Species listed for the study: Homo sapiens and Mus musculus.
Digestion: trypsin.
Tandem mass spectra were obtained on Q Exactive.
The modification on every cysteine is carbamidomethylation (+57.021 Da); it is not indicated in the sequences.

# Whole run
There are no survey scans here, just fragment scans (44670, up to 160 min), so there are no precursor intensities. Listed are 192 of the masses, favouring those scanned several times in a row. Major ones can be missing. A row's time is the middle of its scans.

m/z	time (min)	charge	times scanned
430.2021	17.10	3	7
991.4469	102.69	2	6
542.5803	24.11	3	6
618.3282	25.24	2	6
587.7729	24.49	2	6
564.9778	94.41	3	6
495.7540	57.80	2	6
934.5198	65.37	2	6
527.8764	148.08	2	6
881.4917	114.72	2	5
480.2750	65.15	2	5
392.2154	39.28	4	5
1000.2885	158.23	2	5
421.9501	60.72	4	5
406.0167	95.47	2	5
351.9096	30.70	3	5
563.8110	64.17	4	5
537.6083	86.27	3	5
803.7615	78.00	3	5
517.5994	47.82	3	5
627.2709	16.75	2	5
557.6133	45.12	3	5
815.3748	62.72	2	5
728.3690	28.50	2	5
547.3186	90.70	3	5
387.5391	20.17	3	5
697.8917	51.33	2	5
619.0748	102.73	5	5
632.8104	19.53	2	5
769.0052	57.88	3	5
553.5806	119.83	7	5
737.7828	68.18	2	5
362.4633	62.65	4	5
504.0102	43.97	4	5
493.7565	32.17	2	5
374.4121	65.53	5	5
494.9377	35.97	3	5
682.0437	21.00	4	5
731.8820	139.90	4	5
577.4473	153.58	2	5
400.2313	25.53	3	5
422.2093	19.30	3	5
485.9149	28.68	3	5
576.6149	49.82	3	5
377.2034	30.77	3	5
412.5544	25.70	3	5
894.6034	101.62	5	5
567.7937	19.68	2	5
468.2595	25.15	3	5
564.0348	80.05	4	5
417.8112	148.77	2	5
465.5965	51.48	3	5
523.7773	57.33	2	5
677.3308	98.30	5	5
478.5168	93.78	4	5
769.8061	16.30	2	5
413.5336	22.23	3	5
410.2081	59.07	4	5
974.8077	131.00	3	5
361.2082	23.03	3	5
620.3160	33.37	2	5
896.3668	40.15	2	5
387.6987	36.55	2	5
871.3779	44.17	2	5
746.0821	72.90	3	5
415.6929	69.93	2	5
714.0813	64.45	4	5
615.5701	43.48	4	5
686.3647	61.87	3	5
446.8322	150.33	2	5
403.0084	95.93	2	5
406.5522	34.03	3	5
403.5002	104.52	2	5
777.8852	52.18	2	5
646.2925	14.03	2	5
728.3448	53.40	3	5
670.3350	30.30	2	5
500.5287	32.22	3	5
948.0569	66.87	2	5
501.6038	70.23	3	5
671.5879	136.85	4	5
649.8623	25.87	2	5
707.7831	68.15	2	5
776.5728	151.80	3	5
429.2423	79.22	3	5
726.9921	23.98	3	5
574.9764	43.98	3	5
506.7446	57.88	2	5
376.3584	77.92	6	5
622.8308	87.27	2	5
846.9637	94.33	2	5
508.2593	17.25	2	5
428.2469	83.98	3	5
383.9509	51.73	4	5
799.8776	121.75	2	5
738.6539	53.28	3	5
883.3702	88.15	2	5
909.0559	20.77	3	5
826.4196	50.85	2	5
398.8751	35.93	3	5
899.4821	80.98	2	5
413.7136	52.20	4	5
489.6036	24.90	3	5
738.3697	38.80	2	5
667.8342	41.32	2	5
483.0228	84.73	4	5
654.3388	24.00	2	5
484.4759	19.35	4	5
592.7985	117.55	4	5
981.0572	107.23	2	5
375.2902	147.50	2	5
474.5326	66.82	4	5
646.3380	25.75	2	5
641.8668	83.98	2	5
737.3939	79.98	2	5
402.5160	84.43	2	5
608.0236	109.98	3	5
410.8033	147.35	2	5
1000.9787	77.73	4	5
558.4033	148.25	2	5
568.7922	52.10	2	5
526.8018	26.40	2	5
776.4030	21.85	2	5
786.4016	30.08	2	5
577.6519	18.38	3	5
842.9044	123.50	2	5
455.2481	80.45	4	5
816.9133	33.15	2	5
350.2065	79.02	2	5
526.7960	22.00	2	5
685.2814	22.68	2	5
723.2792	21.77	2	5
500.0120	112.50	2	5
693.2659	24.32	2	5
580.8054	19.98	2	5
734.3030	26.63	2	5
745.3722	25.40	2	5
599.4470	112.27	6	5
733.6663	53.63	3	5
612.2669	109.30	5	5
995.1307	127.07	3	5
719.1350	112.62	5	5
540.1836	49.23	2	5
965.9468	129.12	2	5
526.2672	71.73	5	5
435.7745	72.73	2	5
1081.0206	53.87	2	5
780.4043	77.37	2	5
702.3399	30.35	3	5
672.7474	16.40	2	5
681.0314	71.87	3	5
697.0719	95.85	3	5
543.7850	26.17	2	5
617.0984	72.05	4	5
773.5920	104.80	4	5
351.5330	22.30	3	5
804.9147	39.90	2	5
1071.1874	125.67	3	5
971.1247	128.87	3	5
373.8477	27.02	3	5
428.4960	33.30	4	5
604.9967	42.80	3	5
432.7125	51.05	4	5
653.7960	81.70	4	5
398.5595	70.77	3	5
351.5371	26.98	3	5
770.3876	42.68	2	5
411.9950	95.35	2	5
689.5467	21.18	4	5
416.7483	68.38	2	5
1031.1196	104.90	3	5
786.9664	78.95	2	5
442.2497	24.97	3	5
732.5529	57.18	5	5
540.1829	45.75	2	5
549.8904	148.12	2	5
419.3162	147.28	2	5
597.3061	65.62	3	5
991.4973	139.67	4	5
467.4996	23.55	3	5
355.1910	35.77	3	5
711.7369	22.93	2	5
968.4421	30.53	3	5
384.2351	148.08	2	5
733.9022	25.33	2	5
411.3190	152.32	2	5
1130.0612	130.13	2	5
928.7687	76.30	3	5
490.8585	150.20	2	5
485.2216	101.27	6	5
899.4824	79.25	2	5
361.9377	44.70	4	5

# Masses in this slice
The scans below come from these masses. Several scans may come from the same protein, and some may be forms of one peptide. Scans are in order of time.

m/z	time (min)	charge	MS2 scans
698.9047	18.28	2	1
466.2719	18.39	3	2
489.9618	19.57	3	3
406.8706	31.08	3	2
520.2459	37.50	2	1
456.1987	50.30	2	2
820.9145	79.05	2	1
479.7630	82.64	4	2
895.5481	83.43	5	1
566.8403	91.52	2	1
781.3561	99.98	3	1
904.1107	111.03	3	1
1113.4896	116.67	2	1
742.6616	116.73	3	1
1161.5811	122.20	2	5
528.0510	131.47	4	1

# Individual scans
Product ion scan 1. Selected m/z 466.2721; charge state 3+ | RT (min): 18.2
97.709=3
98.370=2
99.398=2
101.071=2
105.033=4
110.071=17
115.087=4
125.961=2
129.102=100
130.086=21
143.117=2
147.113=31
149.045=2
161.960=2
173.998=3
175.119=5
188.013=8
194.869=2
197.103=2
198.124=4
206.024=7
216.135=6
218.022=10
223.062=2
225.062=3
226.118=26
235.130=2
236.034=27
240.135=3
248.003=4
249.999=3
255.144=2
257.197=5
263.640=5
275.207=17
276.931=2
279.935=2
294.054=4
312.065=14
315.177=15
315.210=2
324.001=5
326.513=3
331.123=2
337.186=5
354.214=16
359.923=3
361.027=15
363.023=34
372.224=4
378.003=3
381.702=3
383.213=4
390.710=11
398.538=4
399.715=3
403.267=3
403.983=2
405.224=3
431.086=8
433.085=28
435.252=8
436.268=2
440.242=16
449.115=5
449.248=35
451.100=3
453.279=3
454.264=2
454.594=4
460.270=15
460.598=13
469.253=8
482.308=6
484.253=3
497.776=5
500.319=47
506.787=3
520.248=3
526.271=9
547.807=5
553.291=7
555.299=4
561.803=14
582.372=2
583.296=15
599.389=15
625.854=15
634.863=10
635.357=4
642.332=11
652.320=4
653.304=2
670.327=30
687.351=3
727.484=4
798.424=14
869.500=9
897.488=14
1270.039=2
Matched peaks: {"y1": 147.113, "y2": 275.207, "y3": 403.267, "y4": 500.319, "y5": 599.389, "y6": 727.484, "y8(2+)": 436.268, "b3": 315.177, "b5": 469.253, "b5(2+)": 235.130, "b6": 526.271, "b6(2+)": 263.640, "b7": 583.296, "b8": 670.327, "b9": 798.424, "b9(2+)": 399.715, "b10": 897.488, "b10(2+)": 449.248, "b11(2+)": 497.776, "b12(2+)": 561.803, "b13(2+)": 625.854, "y1-H2O": 129.102, "y1-NH3": 130.086, "y2-H2O": 257.197, "y4-H2O": 482.308, "b8-H2O": 652.320, "b8-NH3": 653.304, "b9-H2O(2+)": 390.710, "b10-H2O(2+)": 440.242, "b12-NH3(2+)": 553.291, "a7": 555.299, "a8": 642.332, "a10": 869.500, "precursor-H2O(3+)": 460.270, "precursor-NH3(3+)": 460.598, "int PQ-CO": 198.124, "int SK": 216.135, "int PQ": 226.118, "int PQK": 354.214, "int GSKV": 372.224, "int KVPQ": 453.279, "int PGGGSK": 484.253, "imm Q": 101.071}
Leading candidate: RSAPGGGSKVPQKK (confident, 99%)

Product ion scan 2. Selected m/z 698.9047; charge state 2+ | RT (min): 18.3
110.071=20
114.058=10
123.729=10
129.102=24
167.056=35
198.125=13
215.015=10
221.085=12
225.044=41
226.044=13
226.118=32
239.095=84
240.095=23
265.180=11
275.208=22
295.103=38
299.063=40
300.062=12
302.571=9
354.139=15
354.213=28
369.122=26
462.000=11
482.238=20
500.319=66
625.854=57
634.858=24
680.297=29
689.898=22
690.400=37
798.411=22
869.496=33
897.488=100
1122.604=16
The same neutral mass as scan 1, in a different charge state and at about the same time. Shared peaks include that scan's b9, b10, b13(2+), y2 and y4.
Matched peaks: {"y2": 275.208, "y4": 500.319, "b9": 798.411, "b10": 897.488, "b12": 1122.604, "b13(2+)": 625.854, "y1-H2O": 129.102, "a10": 869.496, "precursor-H2O(2+)": 689.898, "precursor-NH3(2+)": 690.400, "int APG": 226.118, "int PQK": 354.213}
Leading candidate: RSAPGGGSKVPQKK (probable, 90%)

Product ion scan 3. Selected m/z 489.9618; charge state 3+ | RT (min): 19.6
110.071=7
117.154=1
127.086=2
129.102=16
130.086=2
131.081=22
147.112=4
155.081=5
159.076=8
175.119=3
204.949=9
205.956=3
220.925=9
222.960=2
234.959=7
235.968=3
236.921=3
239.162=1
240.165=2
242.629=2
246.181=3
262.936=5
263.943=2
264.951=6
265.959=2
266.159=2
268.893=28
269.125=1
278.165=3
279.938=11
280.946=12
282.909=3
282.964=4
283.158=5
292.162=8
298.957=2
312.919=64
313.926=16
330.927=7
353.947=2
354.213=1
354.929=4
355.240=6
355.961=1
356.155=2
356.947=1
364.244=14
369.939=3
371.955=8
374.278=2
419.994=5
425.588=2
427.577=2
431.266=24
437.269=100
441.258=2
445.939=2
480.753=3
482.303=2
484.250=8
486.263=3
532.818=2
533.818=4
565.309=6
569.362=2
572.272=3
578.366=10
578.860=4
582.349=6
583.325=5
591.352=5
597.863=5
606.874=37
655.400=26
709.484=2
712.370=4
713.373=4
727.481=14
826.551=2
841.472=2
Matched peaks: {"y1": 147.112, "y2": 246.181, "y3": 374.278, "y6": 727.481, "y6(2+)": 364.244, "y7": 826.551, "y11(2+)": 578.366, "y12(2+)": 606.874, "y13(2+)": 655.400, "y13(3+)": 437.269, "b2": 159.076, "y1-H2O": 129.102, "y1-NH3": 130.086, "y11-H2O(2+)": 569.362, "y12-H2O(2+)": 597.863, "a2": 131.081, "int PGGG": 269.125, "int PQK": 354.213, "int PGGGS": 356.155, "int PGGGSK": 484.250}
Leading candidate: SAPGGGSKVPQKKVK (confident, 99%)

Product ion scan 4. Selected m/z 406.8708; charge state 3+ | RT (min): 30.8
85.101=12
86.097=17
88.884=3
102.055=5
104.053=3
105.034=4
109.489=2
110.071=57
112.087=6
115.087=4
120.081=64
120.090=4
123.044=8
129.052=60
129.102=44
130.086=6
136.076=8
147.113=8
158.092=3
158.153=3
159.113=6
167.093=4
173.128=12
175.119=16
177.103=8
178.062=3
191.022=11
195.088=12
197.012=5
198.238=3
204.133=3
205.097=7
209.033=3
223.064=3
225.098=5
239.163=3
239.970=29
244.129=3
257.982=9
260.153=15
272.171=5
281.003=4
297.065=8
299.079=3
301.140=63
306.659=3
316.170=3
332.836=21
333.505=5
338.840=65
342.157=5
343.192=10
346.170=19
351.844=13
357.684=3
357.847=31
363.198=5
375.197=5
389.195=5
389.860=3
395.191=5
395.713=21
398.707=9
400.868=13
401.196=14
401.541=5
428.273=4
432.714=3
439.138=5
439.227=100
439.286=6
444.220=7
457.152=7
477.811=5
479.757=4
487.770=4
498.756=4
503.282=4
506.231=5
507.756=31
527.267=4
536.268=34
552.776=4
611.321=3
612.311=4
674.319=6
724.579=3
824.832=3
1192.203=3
Matched peaks: {"y1": 175.119, "y3": 363.198, "y4(2+)": 260.153, "y7(2+)": 395.713, "y8(2+)": 439.227, "y9(2+)": 507.756, "y9(3+)": 338.840, "y10(2+)": 536.268, "y10(3+)": 357.847, "b2": 205.097, "b3": 342.157, "y1-NH3": 158.092, "y3-NH3": 346.170, "y6-NH3": 674.319, "y9-H2O(2+)": 498.756, "y10-H2O(2+)": 527.267, "a2": 177.103, "precursor-H2O(3+)": 400.868, "precursor-NH3(3+)": 401.196, "int SVG": 244.129, "imm H": 110.071, "imm R-NH3": 112.087, "imm F": 120.081}
Leading candidate: FGHSVGDRTSR (confident, 99%)

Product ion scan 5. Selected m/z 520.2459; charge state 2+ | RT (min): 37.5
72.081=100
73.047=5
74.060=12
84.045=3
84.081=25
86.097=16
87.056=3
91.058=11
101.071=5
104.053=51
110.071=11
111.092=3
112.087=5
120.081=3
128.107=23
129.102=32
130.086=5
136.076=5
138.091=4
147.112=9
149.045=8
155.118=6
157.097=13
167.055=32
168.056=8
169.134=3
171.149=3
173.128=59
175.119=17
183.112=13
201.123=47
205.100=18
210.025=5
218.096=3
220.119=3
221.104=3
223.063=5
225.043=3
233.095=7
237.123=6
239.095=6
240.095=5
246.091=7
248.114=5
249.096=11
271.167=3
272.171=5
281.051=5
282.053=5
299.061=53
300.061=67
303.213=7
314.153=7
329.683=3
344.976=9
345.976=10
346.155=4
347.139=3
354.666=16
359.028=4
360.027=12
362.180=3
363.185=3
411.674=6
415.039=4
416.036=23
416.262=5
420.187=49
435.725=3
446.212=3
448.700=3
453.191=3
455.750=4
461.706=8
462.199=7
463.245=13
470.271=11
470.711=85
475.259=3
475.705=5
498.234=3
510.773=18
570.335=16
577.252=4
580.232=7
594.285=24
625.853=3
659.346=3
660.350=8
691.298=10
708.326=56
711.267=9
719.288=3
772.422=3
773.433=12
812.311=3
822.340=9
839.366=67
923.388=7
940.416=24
Matched peaks: {"y1": 147.112, "y2": 303.213, "y3": 463.245, "y4": 594.285, "y5": 708.326, "y5(2+)": 354.666, "y6": 839.366, "y6(2+)": 420.187, "y7": 940.416, "y7(2+)": 470.711, "b2": 201.123, "b5": 577.252, "y1-H2O": 129.102, "y1-NH3": 130.086, "y5-NH3": 691.298, "y5-NH3(2+)": 346.155, "y6-NH3": 822.340, "y6-NH3(2+)": 411.674, "y7-NH3": 923.388, "y7-H2O(2+)": 461.706, "y7-NH3(2+)": 462.199, "b2-H2O": 183.112, "b3-H2O": 314.153, "a2": 173.128, "int TM-CO": 205.100, "int MN-CO": 218.096, "int TM": 233.095, "int MN": 246.091, "int TMN": 347.139, "imm V": 72.081, "imm T": 74.060, "imm K-NH3": 84.081, "imm N": 87.056, "imm M": 104.053, "imm R-NH3": 112.087}
Leading candidate: VTMNMCRK (confident, 99%)

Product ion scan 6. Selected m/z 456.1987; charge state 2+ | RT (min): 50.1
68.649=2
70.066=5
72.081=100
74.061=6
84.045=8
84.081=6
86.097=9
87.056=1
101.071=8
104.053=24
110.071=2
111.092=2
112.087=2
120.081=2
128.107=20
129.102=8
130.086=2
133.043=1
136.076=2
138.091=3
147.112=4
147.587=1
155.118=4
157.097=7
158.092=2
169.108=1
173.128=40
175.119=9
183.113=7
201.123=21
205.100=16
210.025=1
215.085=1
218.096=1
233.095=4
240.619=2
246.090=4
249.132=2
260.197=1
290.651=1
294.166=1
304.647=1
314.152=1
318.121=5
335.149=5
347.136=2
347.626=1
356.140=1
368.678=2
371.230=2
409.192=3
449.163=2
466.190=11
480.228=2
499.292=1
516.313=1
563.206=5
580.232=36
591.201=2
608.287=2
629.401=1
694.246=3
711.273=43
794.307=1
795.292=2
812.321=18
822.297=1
Against scan 5, the neutral mass is about 128.09 Da lighter. The peaks in common include scan 5's b2. Moved by the same mass: that scan's y2 to 175.119 (y1 here), y3 to 335.149 (y2 here), y4 to 466.190 (y3 here), y5 to 580.232 (y4 here), y6 to 711.273 (y5 here).
Matched peaks: {"y1": 175.119, "y2": 335.149, "y3": 466.190, "y4": 580.232, "y5": 711.273, "y5(2+)": 356.140, "y6": 812.321, "b2": 201.123, "y1-NH3": 158.092, "y2-NH3": 318.121, "y3-NH3": 449.163, "y4-NH3": 563.206, "y5-NH3": 694.246, "y5-NH3(2+)": 347.626, "y6-H2O": 794.307, "y6-NH3": 795.292, "b2-H2O": 183.113, "b3-H2O": 314.152, "a2": 173.128, "int TM-CO": 205.100, "int TM-H2O": 215.085, "int MN-CO": 218.096, "int TM": 233.095, "int MN": 246.090, "int TMN": 347.136, "imm V": 72.081, "imm T": 74.061, "imm N": 87.056, "imm M": 104.053, "imm R-NH3": 112.087, "imm C(cam)": 133.043}
Leading candidate: VTMNMCR (confident, 99%)

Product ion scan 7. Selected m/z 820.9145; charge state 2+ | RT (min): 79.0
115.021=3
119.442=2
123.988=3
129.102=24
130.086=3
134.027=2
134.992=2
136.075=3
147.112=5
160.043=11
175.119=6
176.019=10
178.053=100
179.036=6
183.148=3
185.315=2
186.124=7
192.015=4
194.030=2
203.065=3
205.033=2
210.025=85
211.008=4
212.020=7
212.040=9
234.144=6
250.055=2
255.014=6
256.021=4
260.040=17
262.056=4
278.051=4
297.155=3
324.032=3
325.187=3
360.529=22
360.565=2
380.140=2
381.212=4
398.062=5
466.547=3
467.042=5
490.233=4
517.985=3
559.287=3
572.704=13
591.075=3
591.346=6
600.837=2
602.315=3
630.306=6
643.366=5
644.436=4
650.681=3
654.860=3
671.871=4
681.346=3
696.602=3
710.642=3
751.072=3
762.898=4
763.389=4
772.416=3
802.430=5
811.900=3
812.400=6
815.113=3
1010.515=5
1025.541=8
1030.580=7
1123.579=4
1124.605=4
Matched peaks: {"y1": 147.112, "y2": 234.144, "y3": 381.212, "y5": 591.346, "y8": 1010.515, "y11(2+)": 654.860, "y13(2+)": 762.898, "b2": 203.065, "b6": 630.306, "y1-H2O": 129.102, "y1-NH3": 130.086, "a6": 602.315, "precursor-NH3(2+)": 811.900, "precursor-NH3(2+)+i": 812.400}
Leading candidate: DSEGKLMCKPIFSK picked at isotope +1 (probable, 90%)

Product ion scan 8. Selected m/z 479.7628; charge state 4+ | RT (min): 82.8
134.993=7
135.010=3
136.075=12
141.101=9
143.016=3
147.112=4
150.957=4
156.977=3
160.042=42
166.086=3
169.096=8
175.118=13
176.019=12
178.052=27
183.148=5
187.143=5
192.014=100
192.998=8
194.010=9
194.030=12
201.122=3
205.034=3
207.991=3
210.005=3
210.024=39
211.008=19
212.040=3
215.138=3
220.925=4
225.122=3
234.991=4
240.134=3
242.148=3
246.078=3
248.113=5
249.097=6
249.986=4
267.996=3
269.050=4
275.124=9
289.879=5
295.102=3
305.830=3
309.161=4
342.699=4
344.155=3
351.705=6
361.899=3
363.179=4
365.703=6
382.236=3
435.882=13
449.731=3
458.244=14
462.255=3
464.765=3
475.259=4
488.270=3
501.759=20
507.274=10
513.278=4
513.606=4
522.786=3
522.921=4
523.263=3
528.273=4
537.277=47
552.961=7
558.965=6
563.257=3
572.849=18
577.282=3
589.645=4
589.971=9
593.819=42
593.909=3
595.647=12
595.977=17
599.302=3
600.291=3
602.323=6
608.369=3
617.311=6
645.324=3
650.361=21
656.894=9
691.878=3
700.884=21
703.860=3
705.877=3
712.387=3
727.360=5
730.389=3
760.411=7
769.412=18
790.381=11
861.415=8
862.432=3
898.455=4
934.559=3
Matched peaks: {"y1": 175.118, "y3": 363.179, "y5": 563.257, "y8(2+)": 458.244, "y8(3+)": 305.830, "y9(2+)": 501.759, "y10(2+)": 537.277, "y11(2+)": 593.819, "y12(2+)": 650.361, "y13(2+)": 700.884, "y14(2+)": 769.412, "y14(3+)": 513.278, "y15(3+)": 558.965, "b2": 242.148, "b5": 617.311, "b5(2+)": 309.161, "b6": 730.389, "b6(2+)": 365.703, "y8-NH3": 898.455, "y8-NH3(2+)": 449.731, "y10-H2O(2+)": 528.273, "y13-H2O(2+)": 691.878, "y14-H2O(2+)": 760.411, "b2-NH3": 225.122, "b5-H2O": 599.302, "b5-NH3": 600.291, "b6-H2O": 712.387, "precursor-H2O(4+)": 475.259}
Leading candidate: IQHHTLLASPVRAEMGR (confident, 99%)

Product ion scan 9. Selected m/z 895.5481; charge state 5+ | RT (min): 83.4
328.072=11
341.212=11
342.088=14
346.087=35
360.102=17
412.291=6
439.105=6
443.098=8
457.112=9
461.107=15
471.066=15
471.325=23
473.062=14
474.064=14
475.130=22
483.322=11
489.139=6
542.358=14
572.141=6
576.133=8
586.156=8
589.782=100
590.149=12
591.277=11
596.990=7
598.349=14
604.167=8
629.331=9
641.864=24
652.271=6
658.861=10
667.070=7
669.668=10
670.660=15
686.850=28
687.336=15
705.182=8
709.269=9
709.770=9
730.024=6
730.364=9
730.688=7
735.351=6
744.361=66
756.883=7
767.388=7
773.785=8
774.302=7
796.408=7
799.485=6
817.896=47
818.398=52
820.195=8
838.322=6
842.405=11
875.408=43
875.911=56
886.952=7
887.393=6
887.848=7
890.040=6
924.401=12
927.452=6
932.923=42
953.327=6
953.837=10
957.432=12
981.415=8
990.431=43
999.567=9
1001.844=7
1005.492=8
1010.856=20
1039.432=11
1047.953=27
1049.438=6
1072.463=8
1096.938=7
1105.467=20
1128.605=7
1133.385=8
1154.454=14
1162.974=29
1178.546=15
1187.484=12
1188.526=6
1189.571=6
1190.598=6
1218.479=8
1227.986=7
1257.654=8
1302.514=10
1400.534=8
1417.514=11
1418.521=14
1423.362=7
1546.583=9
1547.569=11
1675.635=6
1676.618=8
Matched peaks: {"y4": 471.325, "y5": 542.358, "y7": 799.485, "y9": 999.567, "y10": 1128.605, "y11": 1257.654, "y11(2+)": 629.331, "y12(2+)": 686.850, "y13(2+)": 744.361, "y14(2+)": 817.896, "y15(2+)": 875.408, "y16(2+)": 932.923, "y17(2+)": 990.431, "y18(2+)": 1047.953, "y19(2+)": 1105.467, "y20(2+)": 1162.974, "b4": 412.291, "b5": 483.322, "b6": 598.349, "b8": 842.405, "b9": 957.432, "b10": 1072.463, "b11": 1187.484, "b12": 1302.514, "b13(2+)": 709.269, "b14": 1546.583, "b14(2+)": 773.785, "b15": 1675.635, "b15(2+)": 838.322, "b17(2+)": 953.327, "b18(2+)": 1010.856, "b37(3+)": 1400.534, "y13-H2O(2+)": 735.351, "y16-NH3(2+)": 924.401, "y17-H2O(2+)": 981.415, "y18-NH3(2+)": 1039.432, "y19-NH3(2+)": 1096.938, "y20-NH3(2+)": 1154.454, "y21-H2O(2+)": 1218.479, "b18-H2O(2+)": 1001.844, "int DED-H2O": 342.088, "int DDD": 346.087, "int DED": 360.102, "int DEDD": 475.130, "int DDEE": 489.139, "b13(2+)+i": 709.770, "y14(2+)+i": 818.398, "y15(2+)+i": 875.911}
Leading candidate: VKLAADEDDDDDDEEDDDEDDDDDDFDDEEAEEKAPVKK (confident, 99%)

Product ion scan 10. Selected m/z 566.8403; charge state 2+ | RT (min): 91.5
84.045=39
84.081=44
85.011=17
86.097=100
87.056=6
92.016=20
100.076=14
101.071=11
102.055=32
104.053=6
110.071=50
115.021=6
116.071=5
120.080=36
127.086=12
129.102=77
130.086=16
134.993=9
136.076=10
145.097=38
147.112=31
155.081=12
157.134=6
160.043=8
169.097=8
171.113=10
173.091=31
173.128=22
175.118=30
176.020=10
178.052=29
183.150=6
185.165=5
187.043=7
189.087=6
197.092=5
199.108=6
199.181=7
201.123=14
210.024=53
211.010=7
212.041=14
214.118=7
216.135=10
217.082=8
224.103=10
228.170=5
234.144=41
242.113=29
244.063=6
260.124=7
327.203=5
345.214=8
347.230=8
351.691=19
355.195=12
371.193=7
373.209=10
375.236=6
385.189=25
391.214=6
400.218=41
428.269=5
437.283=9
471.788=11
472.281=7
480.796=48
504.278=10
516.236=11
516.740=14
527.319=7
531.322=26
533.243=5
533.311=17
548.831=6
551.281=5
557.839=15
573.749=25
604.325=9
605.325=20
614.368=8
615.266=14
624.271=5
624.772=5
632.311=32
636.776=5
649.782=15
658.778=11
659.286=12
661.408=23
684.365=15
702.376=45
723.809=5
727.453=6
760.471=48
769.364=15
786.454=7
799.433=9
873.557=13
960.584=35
Matched peaks: {"y1": 147.112, "y2": 234.144, "y3": 347.230, "y4": 533.311, "y5": 661.408, "y6": 760.471, "y7": 873.557, "y7(2+)": 437.283, "y8": 960.584, "y8(2+)": 480.796, "y9(2+)": 531.322, "b2": 173.091, "b3": 260.124, "b4": 373.209, "b5": 472.281, "b7": 786.454, "y1-H2O": 129.102, "y1-NH3": 130.086, "y2-H2O": 216.135, "y7-H2O(2+)": 428.269, "y8-H2O(2+)": 471.788, "b2-H2O": 155.081, "b3-H2O": 242.113, "b4-H2O": 355.195, "a2": 145.097, "a4": 345.214, "precursor-H2O(2+)": 557.839, "imm K-NH3": 84.081, "imm L/I": 86.097}
Leading candidate: ATSIVKWISK (confident, 99%)
Probable co-eluting peptide: NRDFVHFDDTSEPPTETVR (4+), giving y1 175.118, y3 375.236, y4 504.278, y5 605.325, y6 702.376, y7 799.433

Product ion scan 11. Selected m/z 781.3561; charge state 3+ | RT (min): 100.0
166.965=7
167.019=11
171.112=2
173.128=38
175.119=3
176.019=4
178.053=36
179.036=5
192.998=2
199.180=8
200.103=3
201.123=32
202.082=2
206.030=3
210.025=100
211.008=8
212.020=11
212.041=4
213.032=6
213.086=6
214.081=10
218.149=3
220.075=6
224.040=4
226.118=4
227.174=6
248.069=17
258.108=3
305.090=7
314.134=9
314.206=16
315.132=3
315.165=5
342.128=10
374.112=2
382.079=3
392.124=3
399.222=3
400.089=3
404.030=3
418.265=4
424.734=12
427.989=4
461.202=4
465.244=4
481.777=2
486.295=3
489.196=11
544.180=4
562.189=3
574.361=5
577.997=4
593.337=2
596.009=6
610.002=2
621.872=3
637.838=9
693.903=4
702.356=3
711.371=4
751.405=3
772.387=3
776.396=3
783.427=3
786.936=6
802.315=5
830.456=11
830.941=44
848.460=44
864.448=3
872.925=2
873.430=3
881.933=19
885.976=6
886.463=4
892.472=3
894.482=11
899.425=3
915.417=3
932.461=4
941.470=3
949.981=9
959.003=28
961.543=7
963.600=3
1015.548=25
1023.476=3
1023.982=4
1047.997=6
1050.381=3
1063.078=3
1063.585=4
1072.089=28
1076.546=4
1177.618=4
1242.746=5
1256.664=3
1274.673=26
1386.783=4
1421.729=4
Matched peaks: {"y4": 465.244, "y5": 593.337, "y7": 751.405, "y8": 848.460, "y8(2+)": 424.734, "y9": 961.543, "y11": 1177.618, "y12": 1274.673, "y12(2+)": 637.838, "y13": 1421.729, "y13(2+)": 711.371, "y16(2+)": 881.933, "y17(2+)": 932.461, "y20(2+)": 1047.997, "b2": 248.069, "b3": 305.090, "b4": 392.124, "y8-H2O": 830.456, "y12-H2O": 1256.664, "y16-H2O(2+)": 872.925, "y16-NH3(2+)": 873.430, "b4-H2O": 374.112, "b6-H2O": 562.189, "b10-H2O": 1050.381, "a2": 220.075, "int TPD": 314.134, "int PDE": 342.128, "int FPTD": 461.202, "int PDEF": 489.196}
Leading candidate: SCGSSTPDEFPTDIPGTKGNFK (confident, 99%)

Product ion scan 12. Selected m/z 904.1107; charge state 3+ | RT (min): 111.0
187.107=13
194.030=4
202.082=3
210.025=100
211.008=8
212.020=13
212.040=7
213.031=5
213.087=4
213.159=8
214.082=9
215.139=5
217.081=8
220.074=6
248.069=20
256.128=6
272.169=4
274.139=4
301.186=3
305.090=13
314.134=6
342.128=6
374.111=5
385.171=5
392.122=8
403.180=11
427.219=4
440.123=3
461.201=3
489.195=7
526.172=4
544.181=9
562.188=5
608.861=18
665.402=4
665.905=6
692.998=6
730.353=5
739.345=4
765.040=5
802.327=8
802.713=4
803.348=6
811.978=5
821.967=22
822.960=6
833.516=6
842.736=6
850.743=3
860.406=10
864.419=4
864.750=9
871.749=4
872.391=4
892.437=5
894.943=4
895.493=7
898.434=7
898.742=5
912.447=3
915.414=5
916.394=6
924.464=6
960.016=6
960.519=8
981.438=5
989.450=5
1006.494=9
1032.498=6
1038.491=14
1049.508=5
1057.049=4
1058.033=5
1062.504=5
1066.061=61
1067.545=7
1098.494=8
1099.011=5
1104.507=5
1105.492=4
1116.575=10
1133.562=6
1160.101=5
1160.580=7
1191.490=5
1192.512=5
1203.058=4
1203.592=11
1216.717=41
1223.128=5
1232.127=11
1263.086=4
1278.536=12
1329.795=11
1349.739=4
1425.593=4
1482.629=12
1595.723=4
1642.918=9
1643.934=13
Relative to scan 11, the neutral mass is about 368.26 Da heavier. The peaks in common include scan 11's b2, b3 and b4. Moved by the same mass, divided by the ion's charge: that scan's y8 to 1216.717 (y11 here), y8(2+) to 608.861 (y11(2+) here), y9 to 1329.795 (y12 here), y12 to 1642.918 (y15 here), y12(2+) to 821.967 (y15(2+) here).
Matched peaks: {"y11": 1216.717, "y11(2+)": 608.861, "y12": 1329.795, "y12(2+)": 665.402, "y15": 1642.918, "y15(2+)": 821.967, "y16(2+)": 895.493, "y17(2+)": 960.016, "y19(2+)": 1066.061, "y20(2+)": 1116.575, "y21(2+)": 1160.101, "y23(2+)": 1232.127, "b2": 248.069, "b3": 305.090, "b4": 392.122, "y19-H2O(2+)": 1057.049, "y23-H2O(2+)": 1223.128, "b4-H2O": 374.111, "b6-H2O": 562.188, "a2": 220.074, "precursor-NH3(3+)": 898.434, "int PGT": 256.128, "int TPD": 314.134, "int PDE": 342.128, "int PTDI": 427.219, "int FPTD": 461.201, "int PDEF": 489.195, "y12(2+)+i": 665.905, "y17(2+)+i": 960.519, "y15+i": 1643.934}
Leading candidate: SCGSSTPDEFPTDIPGTKGNFKLVR (probable, 90%)

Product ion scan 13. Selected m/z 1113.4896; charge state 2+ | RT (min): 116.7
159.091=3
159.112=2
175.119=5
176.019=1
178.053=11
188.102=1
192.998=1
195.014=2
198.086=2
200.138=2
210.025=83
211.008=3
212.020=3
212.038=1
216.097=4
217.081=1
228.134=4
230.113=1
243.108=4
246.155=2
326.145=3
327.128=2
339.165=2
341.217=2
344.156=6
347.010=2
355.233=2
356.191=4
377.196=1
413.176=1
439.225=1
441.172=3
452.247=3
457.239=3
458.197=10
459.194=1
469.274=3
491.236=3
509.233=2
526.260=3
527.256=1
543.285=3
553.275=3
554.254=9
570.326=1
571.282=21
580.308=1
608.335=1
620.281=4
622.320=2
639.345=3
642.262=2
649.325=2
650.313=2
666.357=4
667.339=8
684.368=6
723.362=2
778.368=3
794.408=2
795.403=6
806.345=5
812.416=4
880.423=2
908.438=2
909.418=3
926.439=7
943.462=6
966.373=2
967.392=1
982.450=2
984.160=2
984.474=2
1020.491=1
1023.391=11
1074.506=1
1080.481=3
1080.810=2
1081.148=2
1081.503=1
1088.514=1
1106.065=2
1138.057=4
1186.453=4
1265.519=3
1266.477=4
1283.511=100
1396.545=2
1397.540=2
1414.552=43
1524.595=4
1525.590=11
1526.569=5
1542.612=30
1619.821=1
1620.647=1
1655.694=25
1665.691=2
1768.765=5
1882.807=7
Matched peaks: {"y1": 175.119, "y2": 246.155, "y3": 377.196, "y4": 491.236, "y5": 620.281, "y7": 806.345, "y8": 966.373, "y9": 1023.391, "y10": 1186.453, "y11": 1283.511, "y11(2+)": 642.262, "y12": 1414.552, "y13": 1542.612, "y14": 1655.694, "y15": 1768.765, "y16": 1882.807, "b2": 216.097, "b3": 344.156, "b4": 458.197, "b5": 571.282, "b6": 684.368, "b7": 812.416, "b8": 943.462, "y11-NH3": 1266.477, "y12-H2O": 1396.545, "y13-H2O": 1524.595, "y13-NH3": 1525.590, "b2-H2O": 198.086, "b3-H2O": 326.145, "b3-NH3": 327.128, "b4-NH3": 441.172, "b5-H2O": 553.275, "b5-NH3": 554.254, "b6-H2O": 666.357, "b6-NH3": 667.339, "b7-H2O": 794.408, "b7-NH3": 795.403, "b8-NH3": 926.439, "a2": 188.102, "a5": 543.285, "int NL-CO": 200.138, "int NL": 228.134, "int TQ": 230.113, "int QN": 243.108, "int NLL": 341.217, "int LLQ": 355.233, "int QNL": 356.191, "int TQNL": 457.239, "int QNLL": 469.274, "y12-H2O+i": 1397.540}
Leading candidate: NTQNLLQMPYGCGEQ[Deamidated]NMAR (likely, 70%); alternatively NTQNLLQMPYGCGEQN[Deamidated]MAR (unlikely, 25%)
Localization is not certain.

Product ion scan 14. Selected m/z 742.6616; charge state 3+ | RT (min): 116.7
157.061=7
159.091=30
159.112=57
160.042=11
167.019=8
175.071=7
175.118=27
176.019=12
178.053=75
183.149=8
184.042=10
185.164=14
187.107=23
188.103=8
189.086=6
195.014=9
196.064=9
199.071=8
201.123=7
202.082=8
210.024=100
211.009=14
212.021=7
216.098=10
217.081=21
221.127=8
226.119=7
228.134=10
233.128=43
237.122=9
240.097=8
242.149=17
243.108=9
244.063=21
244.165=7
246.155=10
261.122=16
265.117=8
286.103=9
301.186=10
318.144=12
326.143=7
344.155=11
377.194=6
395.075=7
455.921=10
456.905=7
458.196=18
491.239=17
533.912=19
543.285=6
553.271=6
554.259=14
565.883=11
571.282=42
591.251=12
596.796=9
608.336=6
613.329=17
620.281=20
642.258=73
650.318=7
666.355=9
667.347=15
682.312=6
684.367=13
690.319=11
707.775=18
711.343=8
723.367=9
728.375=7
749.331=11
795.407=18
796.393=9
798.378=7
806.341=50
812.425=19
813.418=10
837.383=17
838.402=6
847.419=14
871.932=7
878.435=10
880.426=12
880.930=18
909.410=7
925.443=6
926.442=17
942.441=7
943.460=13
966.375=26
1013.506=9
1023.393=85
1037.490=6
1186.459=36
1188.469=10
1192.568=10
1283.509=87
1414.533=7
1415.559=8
Matched peaks: {"y1": 175.118, "y2": 246.155, "y3": 377.194, "y4": 491.239, "y5": 620.281, "y6": 749.331, "y7": 806.341, "y8": 966.375, "y9": 1023.393, "y10": 1186.459, "y11": 1283.509, "y11(2+)": 642.258, "y12": 1414.533, "y12(2+)": 707.775, "b2": 216.098, "b3": 344.155, "b4": 458.196, "b5": 571.282, "b6": 684.367, "b7": 812.425, "b8": 943.460, "b2-NH3": 199.071, "b3-H2O": 326.143, "b5-H2O": 553.271, "b5-NH3": 554.259, "b6-H2O": 666.355, "b6-NH3": 667.347, "b8-H2O": 925.443, "b8-NH3": 926.442, "a2": 188.103, "a5": 543.285, "int NL": 228.134, "int PY-CO": 233.128, "int LQ": 242.149, "int QN": 243.108, "int PY": 261.122, "int PYG": 318.144}
Leading candidate: NTQNLLQMPYGCGEQ[Deamidated]NMAR (probable, 90%); alternatively NTQNLLQMPYGCGEQN[Deamidated]MAR (unlikely, 10%)
Localization is not certain.

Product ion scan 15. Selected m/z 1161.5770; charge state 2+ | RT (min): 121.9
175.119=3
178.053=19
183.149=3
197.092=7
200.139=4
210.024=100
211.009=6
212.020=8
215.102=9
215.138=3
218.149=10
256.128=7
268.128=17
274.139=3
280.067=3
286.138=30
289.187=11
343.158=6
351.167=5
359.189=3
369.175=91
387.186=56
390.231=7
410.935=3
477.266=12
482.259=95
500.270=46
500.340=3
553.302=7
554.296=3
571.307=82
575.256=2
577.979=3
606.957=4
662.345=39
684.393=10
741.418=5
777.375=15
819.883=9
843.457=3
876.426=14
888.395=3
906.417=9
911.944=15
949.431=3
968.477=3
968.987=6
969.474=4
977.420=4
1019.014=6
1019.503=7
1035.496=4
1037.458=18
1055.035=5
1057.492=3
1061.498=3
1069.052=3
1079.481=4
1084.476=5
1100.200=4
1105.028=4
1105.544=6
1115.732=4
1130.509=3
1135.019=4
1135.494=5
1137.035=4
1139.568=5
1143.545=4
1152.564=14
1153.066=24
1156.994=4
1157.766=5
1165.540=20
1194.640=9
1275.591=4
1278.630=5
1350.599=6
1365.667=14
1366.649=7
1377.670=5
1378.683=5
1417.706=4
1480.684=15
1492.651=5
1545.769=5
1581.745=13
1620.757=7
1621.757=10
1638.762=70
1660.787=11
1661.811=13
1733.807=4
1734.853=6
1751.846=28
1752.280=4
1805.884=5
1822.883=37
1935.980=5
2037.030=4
Matched peaks: -
Leading candidate: no confident match

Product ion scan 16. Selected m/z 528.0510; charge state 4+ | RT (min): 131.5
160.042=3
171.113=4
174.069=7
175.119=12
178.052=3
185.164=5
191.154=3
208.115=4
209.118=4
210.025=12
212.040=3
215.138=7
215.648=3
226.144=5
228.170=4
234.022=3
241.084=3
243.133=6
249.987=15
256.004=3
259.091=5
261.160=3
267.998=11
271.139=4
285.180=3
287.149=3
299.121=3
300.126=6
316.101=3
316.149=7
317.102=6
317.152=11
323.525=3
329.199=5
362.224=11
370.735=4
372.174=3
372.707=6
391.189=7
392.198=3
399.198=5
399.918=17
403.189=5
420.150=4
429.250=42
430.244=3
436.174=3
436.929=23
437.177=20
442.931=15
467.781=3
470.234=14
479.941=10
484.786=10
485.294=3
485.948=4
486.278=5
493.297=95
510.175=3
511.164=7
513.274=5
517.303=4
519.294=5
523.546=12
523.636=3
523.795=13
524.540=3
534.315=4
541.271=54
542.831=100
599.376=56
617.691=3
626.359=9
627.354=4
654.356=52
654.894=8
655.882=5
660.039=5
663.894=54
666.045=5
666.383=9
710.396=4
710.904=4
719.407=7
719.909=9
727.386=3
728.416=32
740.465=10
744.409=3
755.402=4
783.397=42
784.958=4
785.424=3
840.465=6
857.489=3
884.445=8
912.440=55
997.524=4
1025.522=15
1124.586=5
Matched peaks: {"y1": 175.119, "y3(2+)": 215.648, "y6": 744.409, "y6(2+)": 372.707, "y7": 857.489, "y7(2+)": 429.250, "y8(2+)": 493.297, "y8(3+)": 329.199, "y9(2+)": 542.831, "y9(3+)": 362.224, "y10(2+)": 599.376, "y10(3+)": 399.918, "y11(2+)": 663.894, "y11(3+)": 442.931, "y12(2+)": 728.416, "y12(3+)": 485.948, "y13(2+)": 784.958, "y13(3+)": 523.636, "y17(3+)": 666.045, "b3": 399.198, "b4": 470.234, "b5": 541.271, "b5(2+)": 271.139, "b6": 654.356, "b7": 783.397, "b7(2+)": 392.198, "b8": 912.440, "b9": 1025.522, "b10": 1124.586, "y6-NH3": 727.386, "y8-NH3(2+)": 484.786, "y9-NH3(2+)": 534.315, "y11-H2O(2+)": 654.894, "y12-H2O(2+)": 719.407, "y12-NH3(2+)": 719.909, "a5": 513.274, "a6": 626.359, "a7": 755.402, "a8": 884.445, "a9": 997.524, "precursor-H2O(4+)": 523.546, "precursor-NH3(4+)": 523.795, "int LE-CO": 215.138, "int VK": 228.170, "int LE": 243.133, "int EE": 259.091, "int LEE": 372.174, "y12(3+)+i": 486.278, "y17(3+)+i": 666.383}
Leading candidate: [Acetyl]-AERAALEELVKLQGERVR (confident, 99%)

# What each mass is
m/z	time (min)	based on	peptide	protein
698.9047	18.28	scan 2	RSAPGGGSKVPQKK	NPM1
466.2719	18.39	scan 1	RSAPGGGSKVPQKK	NPM1
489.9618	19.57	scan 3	SAPGGGSKVPQKKVK	NPM1
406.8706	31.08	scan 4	FGHSVGDRTSR	ITIH4 of Bos taurus, a contaminant
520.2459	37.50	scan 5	VTMNMCRK	A2M of Bos taurus, a contaminant
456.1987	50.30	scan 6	VTMNMCR	A2M of Bos taurus, a contaminant
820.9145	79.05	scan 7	DSEGKLMCKPIFSK picked at isotope +1	EIF2S3 (or a close relative)
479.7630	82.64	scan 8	IQHHTLLASPVRAEMGR	A2M of Bos taurus, a contaminant
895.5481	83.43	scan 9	VKLAADEDDDDDDEEDDDEDDDDDDFDDEEAEEKAPVKK	NPM1
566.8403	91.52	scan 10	ATSIVKWISK	A2M of Bos taurus, a contaminant
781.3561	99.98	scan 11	SCGSSTPDEFPTDIPGTKGNFK	EIF2S3 (or a close relative)
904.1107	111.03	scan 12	SCGSSTPDEFPTDIPGTKGNFKLVR	EIF2S3 (or a close relative)
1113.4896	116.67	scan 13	NTQNLLQMPYGCGEQ[Deamidated]NMAR (site uncertain)	A2M of Bos taurus, a contaminant
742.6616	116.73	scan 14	NTQNLLQMPYGCGEQ[Deamidated]NMAR (site uncertain)	A2M of Bos taurus, a contaminant
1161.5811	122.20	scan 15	no label	-
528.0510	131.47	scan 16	[Acetyl]-AERAALEELVKLQGERVR	HARS1

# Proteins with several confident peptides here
- Scans 1, 2, 3 and 9: 3 peptides of Nucleophosmin (NPM1, P06748). These scans cover residues 142-194 of its 294 residues.
- Scans 5, 6, 8, 10, 13 and 14: 5 peptides of Alpha-2-macroglobulin (A2M, Q7SIH1, Bos taurus), a common contaminant. These scans cover residues 264-271, 699-715, 998-1016 and 1268-1277 of its 1510 residues.
- Scans 7, 11 and 12: 3 peptides of Eukaryotic translation initiation factor 2 subunit 3 (EIF2S3, P41091). These scans cover residues 104-128 and 304-317 of its 472 residues. Each could also come from a close relative.